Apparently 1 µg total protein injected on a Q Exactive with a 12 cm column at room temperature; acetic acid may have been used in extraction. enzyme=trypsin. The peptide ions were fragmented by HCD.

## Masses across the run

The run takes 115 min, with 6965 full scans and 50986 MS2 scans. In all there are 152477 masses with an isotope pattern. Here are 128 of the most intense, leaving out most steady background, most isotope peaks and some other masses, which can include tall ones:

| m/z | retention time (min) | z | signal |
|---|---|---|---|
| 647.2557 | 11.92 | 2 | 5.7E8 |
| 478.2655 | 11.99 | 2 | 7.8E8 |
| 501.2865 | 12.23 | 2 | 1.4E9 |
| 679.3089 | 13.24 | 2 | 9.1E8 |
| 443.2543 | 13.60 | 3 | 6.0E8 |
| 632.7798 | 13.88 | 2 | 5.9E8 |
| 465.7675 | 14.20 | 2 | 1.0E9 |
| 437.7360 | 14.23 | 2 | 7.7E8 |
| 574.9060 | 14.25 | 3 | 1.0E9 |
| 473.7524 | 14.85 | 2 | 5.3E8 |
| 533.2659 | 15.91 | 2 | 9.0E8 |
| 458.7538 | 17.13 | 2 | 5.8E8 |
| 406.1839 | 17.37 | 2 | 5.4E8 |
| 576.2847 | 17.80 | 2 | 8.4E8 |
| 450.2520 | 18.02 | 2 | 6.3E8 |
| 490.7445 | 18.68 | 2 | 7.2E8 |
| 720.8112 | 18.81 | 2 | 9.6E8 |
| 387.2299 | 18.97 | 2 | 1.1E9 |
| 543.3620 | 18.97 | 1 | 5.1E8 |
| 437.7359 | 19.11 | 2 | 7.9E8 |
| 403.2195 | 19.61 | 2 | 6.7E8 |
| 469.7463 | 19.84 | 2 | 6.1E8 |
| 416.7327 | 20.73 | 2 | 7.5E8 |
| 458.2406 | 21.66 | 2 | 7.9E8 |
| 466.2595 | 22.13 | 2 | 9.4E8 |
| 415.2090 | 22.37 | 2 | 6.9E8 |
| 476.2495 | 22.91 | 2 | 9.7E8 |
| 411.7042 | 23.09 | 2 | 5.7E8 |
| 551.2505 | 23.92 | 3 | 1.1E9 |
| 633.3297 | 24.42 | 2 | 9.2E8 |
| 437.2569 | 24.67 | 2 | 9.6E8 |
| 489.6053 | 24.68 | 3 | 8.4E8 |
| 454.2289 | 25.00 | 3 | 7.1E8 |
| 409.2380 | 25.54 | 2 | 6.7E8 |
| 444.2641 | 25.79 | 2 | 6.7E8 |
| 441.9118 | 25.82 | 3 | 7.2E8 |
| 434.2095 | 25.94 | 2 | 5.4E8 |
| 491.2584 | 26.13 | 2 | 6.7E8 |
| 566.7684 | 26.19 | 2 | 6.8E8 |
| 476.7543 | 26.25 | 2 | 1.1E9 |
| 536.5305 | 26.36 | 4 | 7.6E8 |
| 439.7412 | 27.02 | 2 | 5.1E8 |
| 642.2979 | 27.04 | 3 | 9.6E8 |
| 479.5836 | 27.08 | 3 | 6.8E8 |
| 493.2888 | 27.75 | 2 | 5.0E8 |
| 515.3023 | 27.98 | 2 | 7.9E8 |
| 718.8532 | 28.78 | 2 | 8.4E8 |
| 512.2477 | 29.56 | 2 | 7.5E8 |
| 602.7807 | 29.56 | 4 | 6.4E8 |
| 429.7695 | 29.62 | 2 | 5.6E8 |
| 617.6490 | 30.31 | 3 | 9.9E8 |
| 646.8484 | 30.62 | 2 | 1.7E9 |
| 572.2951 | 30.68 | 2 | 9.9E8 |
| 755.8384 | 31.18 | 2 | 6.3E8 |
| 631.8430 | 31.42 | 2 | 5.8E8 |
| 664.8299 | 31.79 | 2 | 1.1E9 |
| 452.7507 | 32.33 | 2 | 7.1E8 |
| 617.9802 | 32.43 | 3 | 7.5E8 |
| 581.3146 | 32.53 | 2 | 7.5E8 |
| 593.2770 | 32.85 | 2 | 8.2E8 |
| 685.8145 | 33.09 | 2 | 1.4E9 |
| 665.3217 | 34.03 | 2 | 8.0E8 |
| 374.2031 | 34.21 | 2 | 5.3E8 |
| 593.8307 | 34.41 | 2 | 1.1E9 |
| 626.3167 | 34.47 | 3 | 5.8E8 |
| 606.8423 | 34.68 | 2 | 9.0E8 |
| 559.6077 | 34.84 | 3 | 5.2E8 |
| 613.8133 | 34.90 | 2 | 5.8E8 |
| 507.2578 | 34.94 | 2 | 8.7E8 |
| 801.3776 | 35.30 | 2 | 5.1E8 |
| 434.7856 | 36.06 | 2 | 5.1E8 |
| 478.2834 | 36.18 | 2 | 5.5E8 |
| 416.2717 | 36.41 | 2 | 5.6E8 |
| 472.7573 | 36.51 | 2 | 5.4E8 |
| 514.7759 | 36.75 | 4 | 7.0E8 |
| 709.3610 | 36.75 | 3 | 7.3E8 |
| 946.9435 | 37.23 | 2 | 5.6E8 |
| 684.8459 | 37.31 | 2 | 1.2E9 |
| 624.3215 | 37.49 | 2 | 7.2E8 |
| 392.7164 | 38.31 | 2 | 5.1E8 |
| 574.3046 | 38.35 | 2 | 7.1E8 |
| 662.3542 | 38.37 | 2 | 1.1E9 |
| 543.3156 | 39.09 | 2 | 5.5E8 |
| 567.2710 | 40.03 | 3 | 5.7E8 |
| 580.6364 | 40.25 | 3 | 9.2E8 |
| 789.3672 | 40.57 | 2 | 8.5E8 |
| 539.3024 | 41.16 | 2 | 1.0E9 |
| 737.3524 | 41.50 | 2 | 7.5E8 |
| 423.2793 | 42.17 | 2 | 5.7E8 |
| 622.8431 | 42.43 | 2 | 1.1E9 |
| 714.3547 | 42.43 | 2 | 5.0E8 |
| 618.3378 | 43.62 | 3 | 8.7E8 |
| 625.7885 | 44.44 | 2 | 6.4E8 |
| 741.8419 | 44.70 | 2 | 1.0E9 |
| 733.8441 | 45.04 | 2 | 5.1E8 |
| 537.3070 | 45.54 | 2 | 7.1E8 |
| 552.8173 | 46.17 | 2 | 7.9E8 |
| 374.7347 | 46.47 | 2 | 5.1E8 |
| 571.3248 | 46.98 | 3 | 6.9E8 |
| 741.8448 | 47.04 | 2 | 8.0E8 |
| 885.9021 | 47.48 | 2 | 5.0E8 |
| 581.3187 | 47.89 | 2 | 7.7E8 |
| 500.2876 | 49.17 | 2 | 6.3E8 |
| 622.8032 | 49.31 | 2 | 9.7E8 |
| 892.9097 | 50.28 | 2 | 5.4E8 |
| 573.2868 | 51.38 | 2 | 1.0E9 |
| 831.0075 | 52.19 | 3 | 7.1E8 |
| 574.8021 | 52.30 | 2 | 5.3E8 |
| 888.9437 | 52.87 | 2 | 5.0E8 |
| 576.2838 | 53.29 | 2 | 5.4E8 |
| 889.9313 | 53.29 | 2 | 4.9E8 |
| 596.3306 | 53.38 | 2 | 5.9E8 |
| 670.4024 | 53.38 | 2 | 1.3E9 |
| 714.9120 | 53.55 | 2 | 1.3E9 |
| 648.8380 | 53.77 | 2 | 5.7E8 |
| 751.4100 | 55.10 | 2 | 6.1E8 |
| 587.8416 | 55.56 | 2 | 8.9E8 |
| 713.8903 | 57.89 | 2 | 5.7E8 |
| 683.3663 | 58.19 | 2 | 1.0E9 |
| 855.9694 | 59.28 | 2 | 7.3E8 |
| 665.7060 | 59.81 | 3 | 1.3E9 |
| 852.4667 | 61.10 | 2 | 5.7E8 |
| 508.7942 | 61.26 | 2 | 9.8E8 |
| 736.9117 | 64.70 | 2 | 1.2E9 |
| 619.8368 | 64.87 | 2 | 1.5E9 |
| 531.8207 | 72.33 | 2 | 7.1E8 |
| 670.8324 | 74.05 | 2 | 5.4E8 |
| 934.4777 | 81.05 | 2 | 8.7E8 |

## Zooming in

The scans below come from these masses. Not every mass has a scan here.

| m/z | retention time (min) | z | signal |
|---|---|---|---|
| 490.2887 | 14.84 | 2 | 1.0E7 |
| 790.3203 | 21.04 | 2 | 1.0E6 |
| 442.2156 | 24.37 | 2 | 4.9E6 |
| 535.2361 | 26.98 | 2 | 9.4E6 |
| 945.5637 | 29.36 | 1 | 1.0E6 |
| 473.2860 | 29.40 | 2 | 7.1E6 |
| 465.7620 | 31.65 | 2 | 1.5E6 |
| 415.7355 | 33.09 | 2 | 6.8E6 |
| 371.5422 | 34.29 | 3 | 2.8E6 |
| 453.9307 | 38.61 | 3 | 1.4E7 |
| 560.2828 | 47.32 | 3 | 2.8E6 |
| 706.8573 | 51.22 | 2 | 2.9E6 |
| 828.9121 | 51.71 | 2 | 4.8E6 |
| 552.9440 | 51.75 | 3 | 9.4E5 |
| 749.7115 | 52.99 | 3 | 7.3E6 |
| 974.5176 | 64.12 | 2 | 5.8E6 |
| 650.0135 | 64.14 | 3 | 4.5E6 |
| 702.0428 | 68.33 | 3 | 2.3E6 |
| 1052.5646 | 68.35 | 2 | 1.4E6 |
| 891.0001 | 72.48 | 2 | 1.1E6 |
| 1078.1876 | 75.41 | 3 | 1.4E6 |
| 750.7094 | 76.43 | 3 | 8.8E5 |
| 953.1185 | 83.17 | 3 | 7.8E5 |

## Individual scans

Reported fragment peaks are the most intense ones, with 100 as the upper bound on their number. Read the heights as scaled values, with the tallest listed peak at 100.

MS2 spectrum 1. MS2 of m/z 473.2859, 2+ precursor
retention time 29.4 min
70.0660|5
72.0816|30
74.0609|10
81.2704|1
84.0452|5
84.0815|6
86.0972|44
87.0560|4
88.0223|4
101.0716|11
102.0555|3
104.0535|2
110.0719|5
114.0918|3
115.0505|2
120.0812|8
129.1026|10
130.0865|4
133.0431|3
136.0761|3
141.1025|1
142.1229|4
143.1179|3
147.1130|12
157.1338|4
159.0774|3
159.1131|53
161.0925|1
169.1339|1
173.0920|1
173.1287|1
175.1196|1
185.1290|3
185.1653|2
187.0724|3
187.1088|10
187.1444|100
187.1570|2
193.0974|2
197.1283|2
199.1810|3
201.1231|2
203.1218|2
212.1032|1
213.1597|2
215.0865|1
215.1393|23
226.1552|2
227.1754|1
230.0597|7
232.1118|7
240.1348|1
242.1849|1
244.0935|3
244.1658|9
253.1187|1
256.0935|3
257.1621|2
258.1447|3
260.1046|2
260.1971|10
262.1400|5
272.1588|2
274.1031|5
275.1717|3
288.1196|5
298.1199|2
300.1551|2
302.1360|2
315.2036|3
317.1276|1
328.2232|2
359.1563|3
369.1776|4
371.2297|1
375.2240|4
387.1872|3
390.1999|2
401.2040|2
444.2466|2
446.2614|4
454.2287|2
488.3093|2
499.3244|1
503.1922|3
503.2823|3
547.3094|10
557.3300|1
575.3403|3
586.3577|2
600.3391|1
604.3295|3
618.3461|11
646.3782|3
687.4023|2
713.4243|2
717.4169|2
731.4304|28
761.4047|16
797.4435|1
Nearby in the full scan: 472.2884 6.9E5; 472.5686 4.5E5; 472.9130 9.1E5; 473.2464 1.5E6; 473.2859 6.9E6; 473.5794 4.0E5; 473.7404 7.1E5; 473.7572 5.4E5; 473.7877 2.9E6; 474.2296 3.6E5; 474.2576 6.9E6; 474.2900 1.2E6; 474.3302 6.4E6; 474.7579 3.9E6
Possible sequences:
1) TILATGELK (prob. 0.99)
Peak annotations: a1 (74.0609); immonium E-H2O (84.0452); immonium K-NH3 (84.0815); immonium L/I (86.0972); immonium E (102.0555); y1-H2O (129.1026); y1-NH3 (130.0865); y1 (147.1130); int(LA-CO) (157.1338); int(TG) (159.0774); int(AT) (173.0920); int(LA) (185.1290); int(GE) (187.0724); a2 (187.1444); b2-H2O (197.1283); int(IL-CO) (199.1810); b2 (215.1393); int(IL) (227.1754); y2-H2O (242.1849); y2 (260.1971); int(TGE) (288.1196); int(GEL) (300.1551); b3 (328.2232); int(ATGE) (359.1563); y3-H2O (371.2297); int(TGEL) (401.2040); y4 (446.2614); y5 (547.3094); b6 (557.3300); y6-H2O (600.3391); y6 (618.3461); y7-H2O (713.4243); y7 (731.4304)
Looks chimeric with: SVDASLLDK, 2+, precursor 474.26. Ions: b2 (187.1088); y2 (262.1400); b3 (302.1360); y3 (375.2240); y4 (488.3093); y5 (575.3403); y6 (646.3782); y7 (761.4047)

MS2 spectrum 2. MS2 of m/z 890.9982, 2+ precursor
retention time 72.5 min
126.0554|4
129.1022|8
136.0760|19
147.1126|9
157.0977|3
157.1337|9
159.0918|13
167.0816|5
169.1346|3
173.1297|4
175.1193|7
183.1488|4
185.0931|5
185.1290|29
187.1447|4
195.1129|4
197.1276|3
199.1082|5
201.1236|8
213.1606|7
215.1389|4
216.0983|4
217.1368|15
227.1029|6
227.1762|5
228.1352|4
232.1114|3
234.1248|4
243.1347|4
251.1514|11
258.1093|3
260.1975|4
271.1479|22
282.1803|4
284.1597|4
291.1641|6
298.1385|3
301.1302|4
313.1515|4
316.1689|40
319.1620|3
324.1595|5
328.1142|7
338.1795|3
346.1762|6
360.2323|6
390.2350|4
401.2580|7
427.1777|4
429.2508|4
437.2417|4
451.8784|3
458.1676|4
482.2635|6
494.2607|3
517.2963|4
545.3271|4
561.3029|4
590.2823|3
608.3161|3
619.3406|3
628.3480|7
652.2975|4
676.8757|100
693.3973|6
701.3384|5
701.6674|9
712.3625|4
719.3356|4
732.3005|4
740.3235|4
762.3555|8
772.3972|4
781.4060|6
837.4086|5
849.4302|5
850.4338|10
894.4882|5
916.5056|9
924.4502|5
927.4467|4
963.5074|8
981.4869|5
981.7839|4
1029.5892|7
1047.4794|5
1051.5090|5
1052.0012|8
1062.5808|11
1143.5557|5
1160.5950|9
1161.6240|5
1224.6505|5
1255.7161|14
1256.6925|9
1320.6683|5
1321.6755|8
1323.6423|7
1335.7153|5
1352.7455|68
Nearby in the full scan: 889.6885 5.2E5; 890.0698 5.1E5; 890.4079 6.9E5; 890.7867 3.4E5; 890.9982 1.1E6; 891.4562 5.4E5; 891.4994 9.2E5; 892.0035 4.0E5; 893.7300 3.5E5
Possible sequences:
1) LAMIPPELGNLELVGSK (prob. 0.99)
Peak annotations: y1-H2O (129.1022); y1 (147.1126); a2 (157.1337); b2 (185.1290); y3 (291.1641); b3 (316.1689); y4 (390.2350); a4 (401.2580); b4 (429.2508); int(IPPE) (437.2417); int(PPELG) (494.2607); y12-H2O 2+ (619.3406); y12 2+ (628.3480); y13 2+ (676.8757); y9 (916.5056); y10 (1029.5892); y13-NH3 (1335.7153); y13 (1352.7455)

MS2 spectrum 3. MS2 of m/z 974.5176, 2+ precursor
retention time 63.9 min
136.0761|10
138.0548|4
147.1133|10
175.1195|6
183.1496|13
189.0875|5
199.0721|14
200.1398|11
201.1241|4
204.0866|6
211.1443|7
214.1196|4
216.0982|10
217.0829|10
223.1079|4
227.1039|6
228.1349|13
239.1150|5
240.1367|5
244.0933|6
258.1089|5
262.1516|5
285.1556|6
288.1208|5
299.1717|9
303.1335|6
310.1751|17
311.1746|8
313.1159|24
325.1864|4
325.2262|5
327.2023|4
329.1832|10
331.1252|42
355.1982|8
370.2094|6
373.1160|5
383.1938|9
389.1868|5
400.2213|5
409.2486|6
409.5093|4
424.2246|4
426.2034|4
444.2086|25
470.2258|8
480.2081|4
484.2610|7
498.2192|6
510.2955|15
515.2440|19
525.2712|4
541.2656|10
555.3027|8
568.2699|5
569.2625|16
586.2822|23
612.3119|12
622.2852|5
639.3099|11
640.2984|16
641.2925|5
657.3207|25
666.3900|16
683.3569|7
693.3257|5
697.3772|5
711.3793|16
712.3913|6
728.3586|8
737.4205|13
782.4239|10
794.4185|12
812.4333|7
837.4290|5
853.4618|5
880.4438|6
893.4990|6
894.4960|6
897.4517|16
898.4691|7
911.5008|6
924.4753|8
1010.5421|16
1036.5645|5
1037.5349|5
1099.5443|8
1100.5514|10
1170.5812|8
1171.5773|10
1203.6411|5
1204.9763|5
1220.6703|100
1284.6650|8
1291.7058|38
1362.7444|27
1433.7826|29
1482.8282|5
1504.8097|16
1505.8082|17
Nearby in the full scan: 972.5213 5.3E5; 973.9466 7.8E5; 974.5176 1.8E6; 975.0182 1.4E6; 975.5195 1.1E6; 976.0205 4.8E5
Possible sequences:
1) DTNLAAAAPILC(cam)AGVTVYK (prob. 0.99)
Peak annotations: immonium Y (136.0761); y1 (147.1133); int(PI-CO) (183.1496); a2 (189.0875); b2-H2O (199.0721); int(NL-CO) (200.1398); int(VT) (201.1241); int(PI) (211.1443); int(AAA) (214.1196); int(TN) (216.0982); b2 (217.0829); int(NL) (228.1349); int(AAP) (240.1367); int(AAAA) (285.1556); int(NLA) (299.1717); a3 (303.1335); y2 (310.1751); b3-H2O (313.1159); int(LAAA) (327.2023); int(TNL) (329.1832); b3 (331.1252); int(NLAA) (370.2094); int(TNLA) (400.2213); y3 (409.2486); b4-H2O (426.2034); b4 (444.2086); int(PILC(cam)) (484.2610); b5-NH3 (498.2192); y4 (510.2955); b5 (515.2440); b6-H2O (568.2699); b6-NH3 (569.2625); b6 (586.2822); b7-H2O (639.3099); b7-NH3 (640.2984); b7 (657.3207); y6 (666.3900); b8 (728.3586); y7 (737.4205); y8 (897.4517); y9 (1010.5421); y11-NH3 (1203.6411); y11 (1220.6703); y12 (1291.7058); y13 (1362.7444); y14 (1433.7826); y15 (1504.8097); y15 M+1 (1505.8082)

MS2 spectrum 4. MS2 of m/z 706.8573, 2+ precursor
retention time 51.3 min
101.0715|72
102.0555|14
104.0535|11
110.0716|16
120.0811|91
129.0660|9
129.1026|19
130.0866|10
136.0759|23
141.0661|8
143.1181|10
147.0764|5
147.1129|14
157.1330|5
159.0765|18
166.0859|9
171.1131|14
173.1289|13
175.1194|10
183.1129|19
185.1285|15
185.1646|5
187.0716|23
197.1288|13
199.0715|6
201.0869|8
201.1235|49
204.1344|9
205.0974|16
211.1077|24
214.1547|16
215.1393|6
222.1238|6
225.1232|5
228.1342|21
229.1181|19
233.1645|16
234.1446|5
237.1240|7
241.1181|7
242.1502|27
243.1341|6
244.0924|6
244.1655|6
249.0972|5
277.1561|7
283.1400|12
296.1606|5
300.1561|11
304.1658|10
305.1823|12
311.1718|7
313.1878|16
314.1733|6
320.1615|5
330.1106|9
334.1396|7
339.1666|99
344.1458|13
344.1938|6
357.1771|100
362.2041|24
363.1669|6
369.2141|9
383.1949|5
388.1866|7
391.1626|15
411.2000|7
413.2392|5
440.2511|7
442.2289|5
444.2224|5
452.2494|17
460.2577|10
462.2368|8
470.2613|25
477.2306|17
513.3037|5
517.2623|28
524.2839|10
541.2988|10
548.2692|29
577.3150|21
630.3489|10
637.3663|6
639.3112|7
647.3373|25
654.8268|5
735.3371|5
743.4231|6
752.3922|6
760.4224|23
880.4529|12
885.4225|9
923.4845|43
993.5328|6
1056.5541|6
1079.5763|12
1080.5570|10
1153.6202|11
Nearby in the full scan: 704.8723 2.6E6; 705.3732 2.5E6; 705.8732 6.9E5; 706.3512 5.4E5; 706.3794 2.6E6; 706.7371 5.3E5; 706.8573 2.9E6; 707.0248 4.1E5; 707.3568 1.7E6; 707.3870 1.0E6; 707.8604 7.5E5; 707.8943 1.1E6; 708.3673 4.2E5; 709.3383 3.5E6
Possible sequences:
1) GEFGVYLVADGTGK (prob. 0.99)
Peak annotations: immonium E (102.0555); immonium F (120.0811); y1-H2O (129.1026); y1-NH3 (130.0866); immonium Y (136.0759); y1 (147.1129); a2 (159.0765); b2 (187.0716); y2 (204.1344); int(ADG) (244.0924); int(FGV) (304.1658); y3 (305.1823); int(GVY) (320.1615); b3 (334.1396); y4-H2O (344.1938); y4 (362.2041); a4 (363.1669); b4 (391.1626); y5 (477.2306); y6 (548.2692); y7 (647.3373); y8 (760.4224); y9 (923.4845); y11 (1079.5763)

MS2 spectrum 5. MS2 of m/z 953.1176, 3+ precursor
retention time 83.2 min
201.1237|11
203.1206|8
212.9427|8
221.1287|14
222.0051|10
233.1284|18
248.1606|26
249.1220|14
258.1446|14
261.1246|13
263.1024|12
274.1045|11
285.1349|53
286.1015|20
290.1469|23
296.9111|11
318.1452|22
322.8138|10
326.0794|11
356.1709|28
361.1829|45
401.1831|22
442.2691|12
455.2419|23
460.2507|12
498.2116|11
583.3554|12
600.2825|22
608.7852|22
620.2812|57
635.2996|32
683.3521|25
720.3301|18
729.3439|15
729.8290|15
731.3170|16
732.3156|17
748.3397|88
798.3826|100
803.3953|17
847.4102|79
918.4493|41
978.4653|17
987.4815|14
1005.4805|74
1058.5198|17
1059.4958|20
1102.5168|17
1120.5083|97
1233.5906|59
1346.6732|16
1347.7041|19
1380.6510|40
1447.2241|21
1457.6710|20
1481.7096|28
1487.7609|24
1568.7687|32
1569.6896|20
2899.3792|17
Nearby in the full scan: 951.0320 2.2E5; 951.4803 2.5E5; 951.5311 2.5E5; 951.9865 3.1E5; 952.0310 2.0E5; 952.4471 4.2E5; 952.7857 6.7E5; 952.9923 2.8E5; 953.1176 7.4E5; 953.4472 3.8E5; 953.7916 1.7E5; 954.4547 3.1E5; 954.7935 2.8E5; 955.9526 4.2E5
Possible sequences:
1) FHAVDLDPYGTASTFLDSAVQC(cam)VADR picked at isotope +2 (prob. 0.99)
Peak annotations: int(TF-CO) (221.1287); int(PY-CO) (233.1284); int(TF) (249.1220); int(SAV) (258.1446); int(PY) (261.1246); int(DSA) (274.1045); b2 (285.1349); y2 (290.1469); int(PYG) (318.1452); b3 (356.1709); y3 (361.1829); b4 (455.2419); y4 (460.2507); b11 2+ (608.7852); y5 (620.2812); b12-H2O 2+ (635.2996); b6 (683.3521); b14-H2O 2+ (729.3439); y6-NH3 (731.3170); y6-NH3 M+1 (732.3156); y6 (748.3397); b7 (798.3826); y7 (847.4102); y8 (918.4493); y9-H2O (987.4815); y9 (1005.4805); y10 (1120.5083); y11 (1233.5906); y12 (1380.6510); b14-H2O (1457.6710); y13 (1481.7096)

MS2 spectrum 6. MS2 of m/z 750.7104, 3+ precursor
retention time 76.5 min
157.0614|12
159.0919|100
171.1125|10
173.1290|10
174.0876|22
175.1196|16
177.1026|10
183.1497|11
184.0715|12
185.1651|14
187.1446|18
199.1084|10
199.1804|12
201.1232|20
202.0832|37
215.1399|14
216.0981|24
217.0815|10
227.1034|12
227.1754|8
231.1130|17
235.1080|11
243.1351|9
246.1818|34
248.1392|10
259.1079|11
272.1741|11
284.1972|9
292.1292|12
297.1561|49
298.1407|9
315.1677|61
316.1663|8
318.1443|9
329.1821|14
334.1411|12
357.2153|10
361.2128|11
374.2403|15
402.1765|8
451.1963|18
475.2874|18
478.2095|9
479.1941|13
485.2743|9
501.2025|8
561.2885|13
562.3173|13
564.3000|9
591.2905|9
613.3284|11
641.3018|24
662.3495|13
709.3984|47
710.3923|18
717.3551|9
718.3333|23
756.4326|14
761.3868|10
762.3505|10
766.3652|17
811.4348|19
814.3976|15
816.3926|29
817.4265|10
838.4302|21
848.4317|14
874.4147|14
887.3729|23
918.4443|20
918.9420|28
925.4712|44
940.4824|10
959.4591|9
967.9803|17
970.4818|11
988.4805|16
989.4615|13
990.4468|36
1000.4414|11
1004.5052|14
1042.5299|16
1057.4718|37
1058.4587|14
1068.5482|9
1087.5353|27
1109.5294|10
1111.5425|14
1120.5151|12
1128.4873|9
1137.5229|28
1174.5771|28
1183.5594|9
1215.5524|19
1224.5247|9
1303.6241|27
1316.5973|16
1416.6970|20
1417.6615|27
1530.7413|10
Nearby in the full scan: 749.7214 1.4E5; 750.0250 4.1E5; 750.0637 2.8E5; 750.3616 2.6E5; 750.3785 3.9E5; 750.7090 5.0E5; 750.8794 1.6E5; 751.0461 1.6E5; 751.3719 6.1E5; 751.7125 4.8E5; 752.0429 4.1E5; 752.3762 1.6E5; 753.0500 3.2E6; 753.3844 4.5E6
Possible sequences:
1) NSIVGFSQLESFEHLAEDVK picked at isotope +1 (prob. 0.99)
Peak annotations: a2 (174.0876); b2-H2O (184.0715); b2 (202.0832); y2 (246.1818); int(GFS) (292.1292); b3-H2O (297.1561); b3-NH3 (298.1407); b3 (315.1677); y6-NH3 2+ (329.1821); int(SIVG) (357.2153); y3 (361.2128); y5 (561.2885); y7 (811.4348); y14 2+ (816.3926); y16 2+ (918.4443); y16 2+ M+1 (918.9420); y8 (940.4824); y17-NH3 2+ (959.4591); y17 2+ (967.9803); y9 (1087.5353); y10 (1174.5771); y11 (1303.6241); y12 (1416.6970)

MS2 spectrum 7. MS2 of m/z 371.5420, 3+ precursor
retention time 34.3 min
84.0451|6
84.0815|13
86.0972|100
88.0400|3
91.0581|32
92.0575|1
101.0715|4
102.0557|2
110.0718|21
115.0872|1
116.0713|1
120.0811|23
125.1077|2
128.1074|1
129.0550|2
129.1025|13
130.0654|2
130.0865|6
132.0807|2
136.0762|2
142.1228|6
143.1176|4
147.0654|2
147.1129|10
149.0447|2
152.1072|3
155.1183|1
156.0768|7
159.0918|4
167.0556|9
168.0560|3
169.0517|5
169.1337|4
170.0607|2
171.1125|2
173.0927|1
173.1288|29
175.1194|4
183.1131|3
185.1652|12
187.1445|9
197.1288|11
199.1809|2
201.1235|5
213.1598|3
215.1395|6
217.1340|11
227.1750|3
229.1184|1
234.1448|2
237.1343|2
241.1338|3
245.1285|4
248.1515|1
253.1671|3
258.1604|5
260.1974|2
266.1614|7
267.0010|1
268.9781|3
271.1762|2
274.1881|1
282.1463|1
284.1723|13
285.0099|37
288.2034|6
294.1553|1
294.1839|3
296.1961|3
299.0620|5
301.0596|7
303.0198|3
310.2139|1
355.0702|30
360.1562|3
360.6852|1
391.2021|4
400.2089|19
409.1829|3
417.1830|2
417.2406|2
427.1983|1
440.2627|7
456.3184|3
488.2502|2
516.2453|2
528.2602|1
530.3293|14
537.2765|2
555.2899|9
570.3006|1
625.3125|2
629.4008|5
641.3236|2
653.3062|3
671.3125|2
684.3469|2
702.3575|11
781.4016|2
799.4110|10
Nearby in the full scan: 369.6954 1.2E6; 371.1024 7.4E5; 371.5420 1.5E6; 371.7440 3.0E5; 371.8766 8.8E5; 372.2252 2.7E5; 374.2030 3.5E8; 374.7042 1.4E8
Possible sequences:
1) LTVPFDGVHK (prob. 0.99)
Peak annotations: immonium K-NH3 (84.0815); immonium L/I (86.0972); immonium D (88.0400); immonium H (110.0718); immonium F (120.0811); y1-H2O (129.1025); y1-NH3 (130.0865); y1 (147.1129); int(TV-CO) (173.1288); int(TV-H2O) (183.1131); a2 (187.1445); b2-H2O (197.1288); int(TV) (201.1235); b2 (215.1395); int(PF-CO) (217.1340); int(VH) (237.1343); int(PF) (245.1285); y2-H2O (266.1614); y2 (284.1723); int(GVH) (294.1553); b3-H2O (296.1961); int(PFD) (360.1562); y7-H2O 2+ (391.2021); y7 2+ (400.2089); int(DGVH) (409.1829); y4 (440.2627); int(PFDGV) (516.2453); y5-H2O (537.2765); y5 (555.2899); int(PFDGVH) (653.3062); y6-H2O (684.3469); y6 (702.3575); y7-H2O (781.4016); y7 (799.4110)

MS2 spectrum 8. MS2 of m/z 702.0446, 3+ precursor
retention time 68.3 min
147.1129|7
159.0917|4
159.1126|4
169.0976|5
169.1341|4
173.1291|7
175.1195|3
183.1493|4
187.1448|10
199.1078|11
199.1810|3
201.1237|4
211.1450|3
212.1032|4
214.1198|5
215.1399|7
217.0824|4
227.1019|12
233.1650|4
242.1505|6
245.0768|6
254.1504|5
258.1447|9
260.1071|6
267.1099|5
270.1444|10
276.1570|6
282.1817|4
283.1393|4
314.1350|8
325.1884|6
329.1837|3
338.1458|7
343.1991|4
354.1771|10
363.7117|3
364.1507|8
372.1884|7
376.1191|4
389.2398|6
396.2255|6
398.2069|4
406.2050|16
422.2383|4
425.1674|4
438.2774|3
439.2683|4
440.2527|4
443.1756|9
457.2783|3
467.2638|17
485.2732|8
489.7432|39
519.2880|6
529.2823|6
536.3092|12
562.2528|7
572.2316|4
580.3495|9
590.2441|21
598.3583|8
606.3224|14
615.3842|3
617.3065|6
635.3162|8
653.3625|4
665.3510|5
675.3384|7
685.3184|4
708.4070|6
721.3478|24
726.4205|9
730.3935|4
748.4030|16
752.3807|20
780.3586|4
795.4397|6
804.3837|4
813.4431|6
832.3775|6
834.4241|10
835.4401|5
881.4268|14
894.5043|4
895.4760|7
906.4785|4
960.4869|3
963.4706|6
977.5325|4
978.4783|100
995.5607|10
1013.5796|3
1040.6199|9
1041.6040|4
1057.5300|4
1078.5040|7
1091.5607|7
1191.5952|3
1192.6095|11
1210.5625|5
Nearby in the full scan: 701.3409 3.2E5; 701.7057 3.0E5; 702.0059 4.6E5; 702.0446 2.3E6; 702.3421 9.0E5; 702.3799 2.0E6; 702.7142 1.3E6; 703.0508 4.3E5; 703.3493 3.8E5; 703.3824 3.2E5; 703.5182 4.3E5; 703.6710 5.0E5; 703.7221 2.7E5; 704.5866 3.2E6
Possible sequences:
1) AAAGTILQSVTIPESEFIEK (prob. 0.99)
Peak annotations: y1 (147.1129); int(VT-CO) (173.1291); int(IP-CO) (183.1493); int(TI-CO) (187.1448); int(PE-CO) (199.1078); int(VT) (201.1237); int(IP) (211.1450); b3 (214.1198); int(TI) (215.1399); int(ES) (217.0824); int(PE) (227.1019); int(LQ) (242.1505); y2-H2O (258.1447); y2 (276.1570); int(PES) (314.1350); int(LQS) (329.1837); int(AGTI) (343.1991); b5-H2O (354.1771); int(SEF) (364.1507); b5 (372.1884); y3 (389.2398); int(PESE) (443.1756); a6 (457.2783); b6-H2O (467.2638); b6 (485.2732); y8 2+ (489.7432); y4 (536.3092); b7-H2O (580.3495); int(PESEF) (590.2441); b7 (598.3583); y5 (665.3510); b8-H2O (708.4070); b8 (726.4205); y6 (752.3807); b9-H2O (795.4397); b9 (813.4431); y7 (881.4268); b10-H2O (894.5043); y8 (978.4783); b11-H2O (995.5607); y9 (1091.5607); y10 (1192.6095)
Looks chimeric with: EHAPSIIFMDEIDSIGSSR, 3+, precursor 702.01. Ions: y1 (175.1195); b2 (267.1099); b3 (338.1458); y4 (406.2050); y5 (519.2880); y6 (606.3224); b6 (635.3162); y7 (721.3478); b7 (748.4030); y9 (963.4706); y10 (1078.5040)

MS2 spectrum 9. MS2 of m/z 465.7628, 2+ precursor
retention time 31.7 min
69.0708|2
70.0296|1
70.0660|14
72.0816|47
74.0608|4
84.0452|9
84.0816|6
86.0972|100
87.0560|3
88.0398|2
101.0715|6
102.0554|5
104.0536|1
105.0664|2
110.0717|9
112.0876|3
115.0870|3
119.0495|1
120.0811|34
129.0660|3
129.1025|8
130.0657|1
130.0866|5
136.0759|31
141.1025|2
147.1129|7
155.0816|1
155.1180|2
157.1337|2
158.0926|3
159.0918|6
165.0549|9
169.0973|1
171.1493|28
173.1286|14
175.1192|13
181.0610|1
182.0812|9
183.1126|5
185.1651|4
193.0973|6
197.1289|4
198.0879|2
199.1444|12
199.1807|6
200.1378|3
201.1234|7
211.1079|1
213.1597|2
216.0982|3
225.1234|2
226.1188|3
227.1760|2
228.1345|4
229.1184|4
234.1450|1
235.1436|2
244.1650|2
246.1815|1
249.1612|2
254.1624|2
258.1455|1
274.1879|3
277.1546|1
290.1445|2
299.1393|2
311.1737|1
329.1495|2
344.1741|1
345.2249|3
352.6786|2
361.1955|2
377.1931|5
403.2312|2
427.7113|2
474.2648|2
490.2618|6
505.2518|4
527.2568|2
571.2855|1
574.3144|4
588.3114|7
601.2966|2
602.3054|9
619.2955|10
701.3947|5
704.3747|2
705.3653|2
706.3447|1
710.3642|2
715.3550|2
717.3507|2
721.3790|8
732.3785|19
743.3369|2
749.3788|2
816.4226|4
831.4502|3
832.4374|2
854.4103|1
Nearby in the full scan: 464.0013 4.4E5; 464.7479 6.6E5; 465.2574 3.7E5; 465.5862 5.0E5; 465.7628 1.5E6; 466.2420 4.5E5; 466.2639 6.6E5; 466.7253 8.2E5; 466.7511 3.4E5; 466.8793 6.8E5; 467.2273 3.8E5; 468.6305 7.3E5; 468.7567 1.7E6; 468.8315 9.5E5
Possible sequences:
1) VVLNGSWR (prob. 0.99)
Peak annotations: immonium V (72.0816); immonium L/I (86.0972); immonium N (87.0560); immonium R-NH3 (112.0876); y1-NH3 (158.0926); immonium W (159.0918); a2 (171.1493); y1 (175.1192); int(VL-CO) (185.1651); b2 (199.1444); int(LN-CO) (200.1378); int(VL) (213.1597); int(LN) (228.1345); y2-NH3 (344.1741); y2 (361.1955); y4 (505.2518); y5 (619.2955); y6-NH3 (715.3550); y6 (732.3785); y7 (831.4502)

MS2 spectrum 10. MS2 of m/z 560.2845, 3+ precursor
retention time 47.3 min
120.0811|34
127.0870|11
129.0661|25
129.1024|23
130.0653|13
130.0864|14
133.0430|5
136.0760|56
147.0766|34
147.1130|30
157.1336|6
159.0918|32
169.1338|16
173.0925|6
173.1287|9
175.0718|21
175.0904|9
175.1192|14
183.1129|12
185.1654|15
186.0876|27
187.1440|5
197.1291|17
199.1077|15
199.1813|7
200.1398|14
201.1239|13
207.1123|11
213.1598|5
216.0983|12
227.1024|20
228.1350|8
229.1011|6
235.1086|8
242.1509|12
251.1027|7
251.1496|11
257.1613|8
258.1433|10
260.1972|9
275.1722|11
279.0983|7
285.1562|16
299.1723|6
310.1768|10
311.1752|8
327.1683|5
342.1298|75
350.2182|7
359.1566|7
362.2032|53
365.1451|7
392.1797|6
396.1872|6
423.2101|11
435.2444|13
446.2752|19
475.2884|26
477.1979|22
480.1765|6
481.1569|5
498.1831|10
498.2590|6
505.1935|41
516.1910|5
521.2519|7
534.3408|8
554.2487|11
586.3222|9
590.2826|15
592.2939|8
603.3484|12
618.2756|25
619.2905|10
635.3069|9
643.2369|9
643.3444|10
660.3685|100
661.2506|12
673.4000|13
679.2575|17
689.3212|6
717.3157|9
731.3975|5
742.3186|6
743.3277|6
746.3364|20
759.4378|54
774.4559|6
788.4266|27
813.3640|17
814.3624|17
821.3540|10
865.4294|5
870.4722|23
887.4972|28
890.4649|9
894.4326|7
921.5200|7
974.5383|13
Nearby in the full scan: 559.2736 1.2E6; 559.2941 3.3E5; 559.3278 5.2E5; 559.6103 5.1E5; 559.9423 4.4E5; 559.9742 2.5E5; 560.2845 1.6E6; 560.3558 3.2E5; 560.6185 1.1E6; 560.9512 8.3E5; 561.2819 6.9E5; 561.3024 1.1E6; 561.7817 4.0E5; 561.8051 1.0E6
Possible sequences:
1) SSPEDYLQVGQISQK (prob. 0.99)
Peak annotations: y1-H2O (129.1024); y1-NH3 (130.0864); immonium Y (136.0760); a2 (147.0766); y1 (147.1130); y3-NH3 2+ (173.0925); b2 (175.0718); y2-H2O (257.1613); y2-NH3 (258.1433); y2 (275.1722); int(QVG) (285.1562); int(GQI) (299.1723); int(PED) (342.1298); y3 (362.2032); int(DYL) (392.1797); y8-H2O 2+ (435.2444); y4 (475.2884); b5-H2O (498.1831); int(PEDY) (505.1935); b5 (516.1910); y5-NH3 (586.3222); y5 (603.3484); int(PEDYL) (618.2756); y6-NH3 (643.3444); y6 (660.3685); b6-H2O (661.2506); b6 (679.2575); int(PEDYLQ) (746.3364); y7 (759.4378); y8-NH3 (870.4722); y8 (887.4972)

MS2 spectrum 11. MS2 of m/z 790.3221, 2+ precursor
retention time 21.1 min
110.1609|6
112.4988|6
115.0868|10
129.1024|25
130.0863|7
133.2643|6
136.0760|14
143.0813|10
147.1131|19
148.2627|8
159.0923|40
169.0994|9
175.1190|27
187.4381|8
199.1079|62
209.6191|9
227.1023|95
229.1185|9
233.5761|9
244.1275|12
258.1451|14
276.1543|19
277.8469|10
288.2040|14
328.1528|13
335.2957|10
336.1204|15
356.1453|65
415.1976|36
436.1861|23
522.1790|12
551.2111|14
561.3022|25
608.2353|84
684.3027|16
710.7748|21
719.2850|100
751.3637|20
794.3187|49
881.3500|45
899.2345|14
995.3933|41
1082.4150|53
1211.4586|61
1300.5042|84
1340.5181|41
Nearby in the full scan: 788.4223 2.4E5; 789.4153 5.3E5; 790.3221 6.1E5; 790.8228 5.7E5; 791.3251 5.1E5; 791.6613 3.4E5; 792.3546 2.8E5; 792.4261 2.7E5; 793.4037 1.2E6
Possible sequences:
1) AAPEESNSWGDC(cam)EK (prob. 0.99)
Peak annotations: a2 (115.0868); y1-H2O (129.1024); y1-NH3 (130.0863); b2 (143.0813); y1 (147.1131); immonium W (159.0923); int(AP) (169.0994); int(PE-CO) (199.1079); int(PE) (227.1023); y2-H2O (258.1451); y2 (276.1543); int(PEE) (356.1453); y3 (436.1861); y4 (551.2111); y5 (608.2353); y12-NH3 2+ (710.7748); y12 2+ (719.2850); y6 (794.3187); y7 (881.3500); y8 (995.3933); y9 (1082.4150); y10 (1211.4586); y11 (1340.5181)

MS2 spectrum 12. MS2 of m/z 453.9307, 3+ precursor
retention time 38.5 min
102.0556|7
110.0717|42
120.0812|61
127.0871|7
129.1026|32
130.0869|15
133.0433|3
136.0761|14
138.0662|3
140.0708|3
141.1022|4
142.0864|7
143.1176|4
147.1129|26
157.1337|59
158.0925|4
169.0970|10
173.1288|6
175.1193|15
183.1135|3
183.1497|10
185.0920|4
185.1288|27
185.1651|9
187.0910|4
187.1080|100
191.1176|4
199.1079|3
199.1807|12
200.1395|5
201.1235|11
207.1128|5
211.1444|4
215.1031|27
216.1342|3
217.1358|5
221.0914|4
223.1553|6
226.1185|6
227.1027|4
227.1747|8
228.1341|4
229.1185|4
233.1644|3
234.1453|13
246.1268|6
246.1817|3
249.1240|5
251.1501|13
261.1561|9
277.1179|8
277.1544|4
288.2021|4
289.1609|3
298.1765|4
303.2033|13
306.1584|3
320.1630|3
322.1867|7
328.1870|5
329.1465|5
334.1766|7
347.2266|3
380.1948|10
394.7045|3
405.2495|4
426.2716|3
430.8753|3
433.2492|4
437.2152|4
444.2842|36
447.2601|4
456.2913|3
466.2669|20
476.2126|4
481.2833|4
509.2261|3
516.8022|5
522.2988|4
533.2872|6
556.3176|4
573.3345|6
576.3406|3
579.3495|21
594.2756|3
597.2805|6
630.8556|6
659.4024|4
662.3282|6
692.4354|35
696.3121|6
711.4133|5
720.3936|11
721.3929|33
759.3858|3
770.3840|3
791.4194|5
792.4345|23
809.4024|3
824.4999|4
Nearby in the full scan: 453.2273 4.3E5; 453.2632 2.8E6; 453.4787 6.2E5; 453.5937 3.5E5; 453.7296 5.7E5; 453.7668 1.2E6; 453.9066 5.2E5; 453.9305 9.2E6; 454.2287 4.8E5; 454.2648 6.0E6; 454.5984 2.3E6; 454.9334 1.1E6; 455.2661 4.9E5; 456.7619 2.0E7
Possible sequences:
1) VDLAHIHTVINK (prob. 0.95)
Peak annotations: immonium H (110.0717); y1-H2O (129.1026); y1-NH3 (130.0869); y1 (147.1129); a2 (187.1080); b2 (215.1031); y2 (261.1561); int(LAH) (322.1867); b3 (328.1870); int(DLAH) (437.2152); y8 2+ (481.2833); y9 2+ (516.8022); y11 2+ (630.8556); y6 (711.4133); y7 (824.4999)

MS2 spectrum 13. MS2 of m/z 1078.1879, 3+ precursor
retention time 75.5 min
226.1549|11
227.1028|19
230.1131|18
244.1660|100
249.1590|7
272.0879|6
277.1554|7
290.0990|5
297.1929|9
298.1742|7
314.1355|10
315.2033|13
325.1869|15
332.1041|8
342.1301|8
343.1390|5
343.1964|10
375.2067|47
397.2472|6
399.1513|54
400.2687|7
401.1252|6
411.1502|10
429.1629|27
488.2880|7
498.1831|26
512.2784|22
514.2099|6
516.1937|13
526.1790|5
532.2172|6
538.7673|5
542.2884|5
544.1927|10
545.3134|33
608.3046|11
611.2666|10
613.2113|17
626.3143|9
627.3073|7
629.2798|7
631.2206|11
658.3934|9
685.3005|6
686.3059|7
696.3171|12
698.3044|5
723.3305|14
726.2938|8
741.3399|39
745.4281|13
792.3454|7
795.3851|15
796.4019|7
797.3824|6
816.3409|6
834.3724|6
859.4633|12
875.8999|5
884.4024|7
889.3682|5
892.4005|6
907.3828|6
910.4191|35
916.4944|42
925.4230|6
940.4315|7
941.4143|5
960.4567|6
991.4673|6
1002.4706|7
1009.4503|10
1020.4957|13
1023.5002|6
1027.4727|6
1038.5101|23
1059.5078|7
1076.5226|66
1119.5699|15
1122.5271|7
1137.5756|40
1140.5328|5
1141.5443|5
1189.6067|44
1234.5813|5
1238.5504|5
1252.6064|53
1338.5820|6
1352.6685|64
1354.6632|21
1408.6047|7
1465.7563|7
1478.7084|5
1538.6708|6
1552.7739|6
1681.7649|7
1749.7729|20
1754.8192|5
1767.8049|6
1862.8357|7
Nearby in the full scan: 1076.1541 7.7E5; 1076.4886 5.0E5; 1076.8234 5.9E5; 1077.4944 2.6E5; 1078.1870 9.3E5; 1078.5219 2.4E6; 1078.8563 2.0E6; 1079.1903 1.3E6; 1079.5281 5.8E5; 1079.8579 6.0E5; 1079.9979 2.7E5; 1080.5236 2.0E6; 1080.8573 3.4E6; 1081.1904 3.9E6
Possible sequences:
1) AGTLPDADPSLVDPESDSIYLC(cam)GNSLGLMPK (prob. 0.99)
Peak annotations: y2-H2O (226.1549); int(PE) (227.1028); b3 (230.1131); y2 (244.1660); int(IY-CO) (249.1590); int(SDS-H2O) (272.0879); int(IY) (277.1554); int(SDS) (290.0990); int(PSL) (298.1742); int(PES) (314.1355); a4 (315.2033); b4-H2O (325.1869); int(C(cam)GN) (332.1041); int(DPE) (342.1301); b4 (343.1964); y3 (375.2067); int(PSLV) (397.2472); int(PDAD) (399.1513); int(DPES) (429.1629); y4 (488.2880); int(PESDS) (516.1937); y10 2+ (538.7673); y5 (545.3134); b7-H2O (608.3046); b7 (626.3143); int(PESDSI) (629.2798); y6 (658.3934); b8-H2O (723.3305); b8 (741.3399); y7 (745.4281); y8 (859.4633); y9 (916.4944); b10 (925.4230); b11-H2O (1020.4957); b11 (1038.5101); y10-NH3 (1059.5078); y10 (1076.5226); b12-H2O (1119.5699); b12 (1137.5756); y11 (1189.6067); b13-H2O (1234.5813); b13 (1252.6064); y12 (1352.6685); y13 (1465.7563); b15 (1478.7084); y14 (1552.7739); b18-H2O (1749.7729); y16 (1754.8192); b18 (1767.8049); b19-H2O (1862.8357)

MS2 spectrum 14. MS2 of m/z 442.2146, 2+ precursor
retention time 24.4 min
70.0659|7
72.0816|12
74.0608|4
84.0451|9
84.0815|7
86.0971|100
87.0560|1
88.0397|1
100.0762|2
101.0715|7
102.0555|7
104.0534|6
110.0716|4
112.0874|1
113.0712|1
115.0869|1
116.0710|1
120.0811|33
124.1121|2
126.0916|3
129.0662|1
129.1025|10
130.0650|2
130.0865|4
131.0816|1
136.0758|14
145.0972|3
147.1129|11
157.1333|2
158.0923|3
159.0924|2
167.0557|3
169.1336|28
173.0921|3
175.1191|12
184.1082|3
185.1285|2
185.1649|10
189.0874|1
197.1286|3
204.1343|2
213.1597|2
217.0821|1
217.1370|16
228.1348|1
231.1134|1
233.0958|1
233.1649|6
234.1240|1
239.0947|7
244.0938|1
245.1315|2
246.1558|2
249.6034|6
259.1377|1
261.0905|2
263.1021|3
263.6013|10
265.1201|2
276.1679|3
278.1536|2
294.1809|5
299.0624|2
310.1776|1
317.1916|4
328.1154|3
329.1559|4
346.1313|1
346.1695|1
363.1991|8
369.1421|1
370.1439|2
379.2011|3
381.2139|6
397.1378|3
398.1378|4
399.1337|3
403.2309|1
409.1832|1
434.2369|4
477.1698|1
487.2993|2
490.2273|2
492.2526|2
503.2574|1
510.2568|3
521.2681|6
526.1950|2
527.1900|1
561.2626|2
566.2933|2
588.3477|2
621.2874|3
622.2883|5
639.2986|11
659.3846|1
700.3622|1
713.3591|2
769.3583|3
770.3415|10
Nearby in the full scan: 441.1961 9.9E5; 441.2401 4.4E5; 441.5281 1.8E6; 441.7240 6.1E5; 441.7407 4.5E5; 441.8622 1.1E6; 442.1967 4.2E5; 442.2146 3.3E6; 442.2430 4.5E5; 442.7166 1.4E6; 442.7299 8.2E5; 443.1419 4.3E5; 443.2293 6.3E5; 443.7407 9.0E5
Possible sequences:
1) LMEESFK (prob. 0.99)
Peak annotations: immonium E-H2O (84.0451); immonium K-NH3 (84.0815); immonium L/I (86.0971); immonium E (102.0555); immonium M (104.0534); immonium F (120.0811); y1-H2O (129.1025); y1-NH3 (130.0865); y1 (147.1129); int(ES-CO) (189.0874); int(ES) (217.0821); a2 (217.1370); int(ME-CO) (233.0958); b2 (245.1315); int(ME) (261.0905); y2 (294.1809); y3-H2O (363.1991); y3 (381.2139); y4 (510.2568); y5-H2O (621.2874); y5 (639.2986); y6 (770.3415)

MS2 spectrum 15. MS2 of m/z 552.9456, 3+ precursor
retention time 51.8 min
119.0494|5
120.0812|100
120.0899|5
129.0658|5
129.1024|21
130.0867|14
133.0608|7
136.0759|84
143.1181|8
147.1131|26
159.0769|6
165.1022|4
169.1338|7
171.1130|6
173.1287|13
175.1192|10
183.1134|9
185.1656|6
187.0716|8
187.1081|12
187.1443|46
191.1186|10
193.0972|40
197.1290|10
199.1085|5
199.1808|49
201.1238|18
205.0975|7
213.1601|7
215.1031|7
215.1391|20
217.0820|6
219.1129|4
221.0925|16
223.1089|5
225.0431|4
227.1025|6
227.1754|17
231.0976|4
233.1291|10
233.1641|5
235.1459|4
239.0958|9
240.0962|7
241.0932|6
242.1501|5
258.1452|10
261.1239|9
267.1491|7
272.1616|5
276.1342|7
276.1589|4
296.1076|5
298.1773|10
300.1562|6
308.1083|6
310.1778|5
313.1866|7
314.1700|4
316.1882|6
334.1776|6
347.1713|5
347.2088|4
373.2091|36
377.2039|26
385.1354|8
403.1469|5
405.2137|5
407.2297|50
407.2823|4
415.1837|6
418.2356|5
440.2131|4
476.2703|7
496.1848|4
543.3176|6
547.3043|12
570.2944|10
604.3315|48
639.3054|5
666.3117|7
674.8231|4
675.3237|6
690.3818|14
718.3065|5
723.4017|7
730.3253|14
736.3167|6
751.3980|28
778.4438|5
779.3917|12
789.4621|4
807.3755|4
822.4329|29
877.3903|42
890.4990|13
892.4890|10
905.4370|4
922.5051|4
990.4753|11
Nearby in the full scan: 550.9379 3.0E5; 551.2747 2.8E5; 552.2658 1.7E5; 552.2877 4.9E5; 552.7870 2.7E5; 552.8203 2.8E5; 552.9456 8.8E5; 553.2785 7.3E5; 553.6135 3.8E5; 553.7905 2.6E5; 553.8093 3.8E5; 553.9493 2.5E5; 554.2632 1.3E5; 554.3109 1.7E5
Possible sequences:
1) GYLGEDTVAFGAVTEK (prob. 0.99)
Peak annotations: immonium F (120.0812); y1-H2O (129.1024); y1-NH3 (130.0867); immonium Y (136.0759); y1 (147.1131); a2 (193.0972); b2 (221.0925); y2-H2O (258.1452); int(TVA) (272.1616); int(AFG) (276.1342); y2 (276.1589); int(LGE) (300.1562); b3 (334.1776); int(AFGA) (347.1713); y3 (377.2039); int(GEDT) (403.1469); int(LGED) (415.1837); y4 (476.2703); y5 (547.3043); y6 (604.3315); b7-H2O (718.3065); b7 (736.3167); y7 (751.3980); y8 (822.4329)
Looks chimeric with: TLTVFGIPEK, 2+, precursor 552.82. Ions: b2 (215.1391); b3 (316.1882); y3 (373.2091); y5 (543.3176); y6 (690.3818); y8 (890.4990)

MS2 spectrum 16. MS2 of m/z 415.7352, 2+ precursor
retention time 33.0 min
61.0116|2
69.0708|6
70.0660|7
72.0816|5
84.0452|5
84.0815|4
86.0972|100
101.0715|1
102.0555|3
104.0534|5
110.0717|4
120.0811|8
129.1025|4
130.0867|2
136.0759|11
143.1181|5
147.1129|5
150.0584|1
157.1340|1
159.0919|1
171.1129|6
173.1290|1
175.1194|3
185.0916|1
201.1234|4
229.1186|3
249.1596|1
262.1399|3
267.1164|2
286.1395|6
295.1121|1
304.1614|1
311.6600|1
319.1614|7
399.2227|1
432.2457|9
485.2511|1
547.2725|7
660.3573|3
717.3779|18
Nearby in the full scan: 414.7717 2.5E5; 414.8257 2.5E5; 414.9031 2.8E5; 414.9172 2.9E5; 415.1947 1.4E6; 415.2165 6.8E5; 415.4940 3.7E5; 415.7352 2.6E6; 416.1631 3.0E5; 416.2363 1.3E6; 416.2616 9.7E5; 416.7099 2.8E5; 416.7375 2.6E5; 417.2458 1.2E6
Possible sequences:
1) IGIDLGDK (prob. 0.99)
Peak annotations: immonium K-NH3 (84.0815); immonium L/I (86.0972); y1-H2O (129.1025); y1-NH3 (130.0867); a2 (143.1181); y1 (147.1129); b2 (171.1129); int(ID-CO) (201.1234); int(ID) (229.1186); y2 (262.1399); int(GID) (286.1395); y3 (319.1614); b4 (399.2227); y4 (432.2457); y5 (547.2725); y6 (660.3573); y7 (717.3779)

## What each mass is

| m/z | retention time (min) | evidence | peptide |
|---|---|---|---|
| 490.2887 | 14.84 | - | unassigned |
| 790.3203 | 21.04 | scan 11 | AAPEESNSWGDC(cam)EK |
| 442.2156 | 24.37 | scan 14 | LMEESFK |
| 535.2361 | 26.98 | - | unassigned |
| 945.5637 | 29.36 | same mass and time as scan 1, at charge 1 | TILATGELK |
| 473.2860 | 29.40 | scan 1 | TILATGELK |
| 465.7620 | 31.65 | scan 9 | VVLNGSWR |
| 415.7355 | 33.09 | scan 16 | IGIDLGDK |
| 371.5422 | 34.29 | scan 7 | LTVPFDGVHK |
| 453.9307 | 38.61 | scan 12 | VDLAHIHTVINK |
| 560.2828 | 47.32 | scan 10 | SSPEDYLQVGQISQK |
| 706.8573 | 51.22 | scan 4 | GEFGVYLVADGTGK |
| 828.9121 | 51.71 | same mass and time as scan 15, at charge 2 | GYLGEDTVAFGAVTEK |
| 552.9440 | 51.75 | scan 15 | GYLGEDTVAFGAVTEK |
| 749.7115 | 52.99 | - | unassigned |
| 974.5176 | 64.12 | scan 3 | DTNLAAAAPILC(cam)AGVTVYK |
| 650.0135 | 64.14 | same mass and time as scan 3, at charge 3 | DTNLAAAAPILC(cam)AGVTVYK |
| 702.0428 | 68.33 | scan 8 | AAAGTILQSVTIPESEFIEK |
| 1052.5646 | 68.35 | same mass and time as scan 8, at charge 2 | AAAGTILQSVTIPESEFIEK |
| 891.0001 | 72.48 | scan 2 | LAMIPPELGNLELVGSK |
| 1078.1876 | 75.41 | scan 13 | AGTLPDADPSLVDPESDSIYLC(cam)GNSLGLMPK |
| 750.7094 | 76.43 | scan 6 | NSIVGFSQLESFEHLAEDVK picked at isotope +1 |
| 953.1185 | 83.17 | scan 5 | FHAVDLDPYGTASTFLDSAVQC(cam)VADR picked at isotope +2 |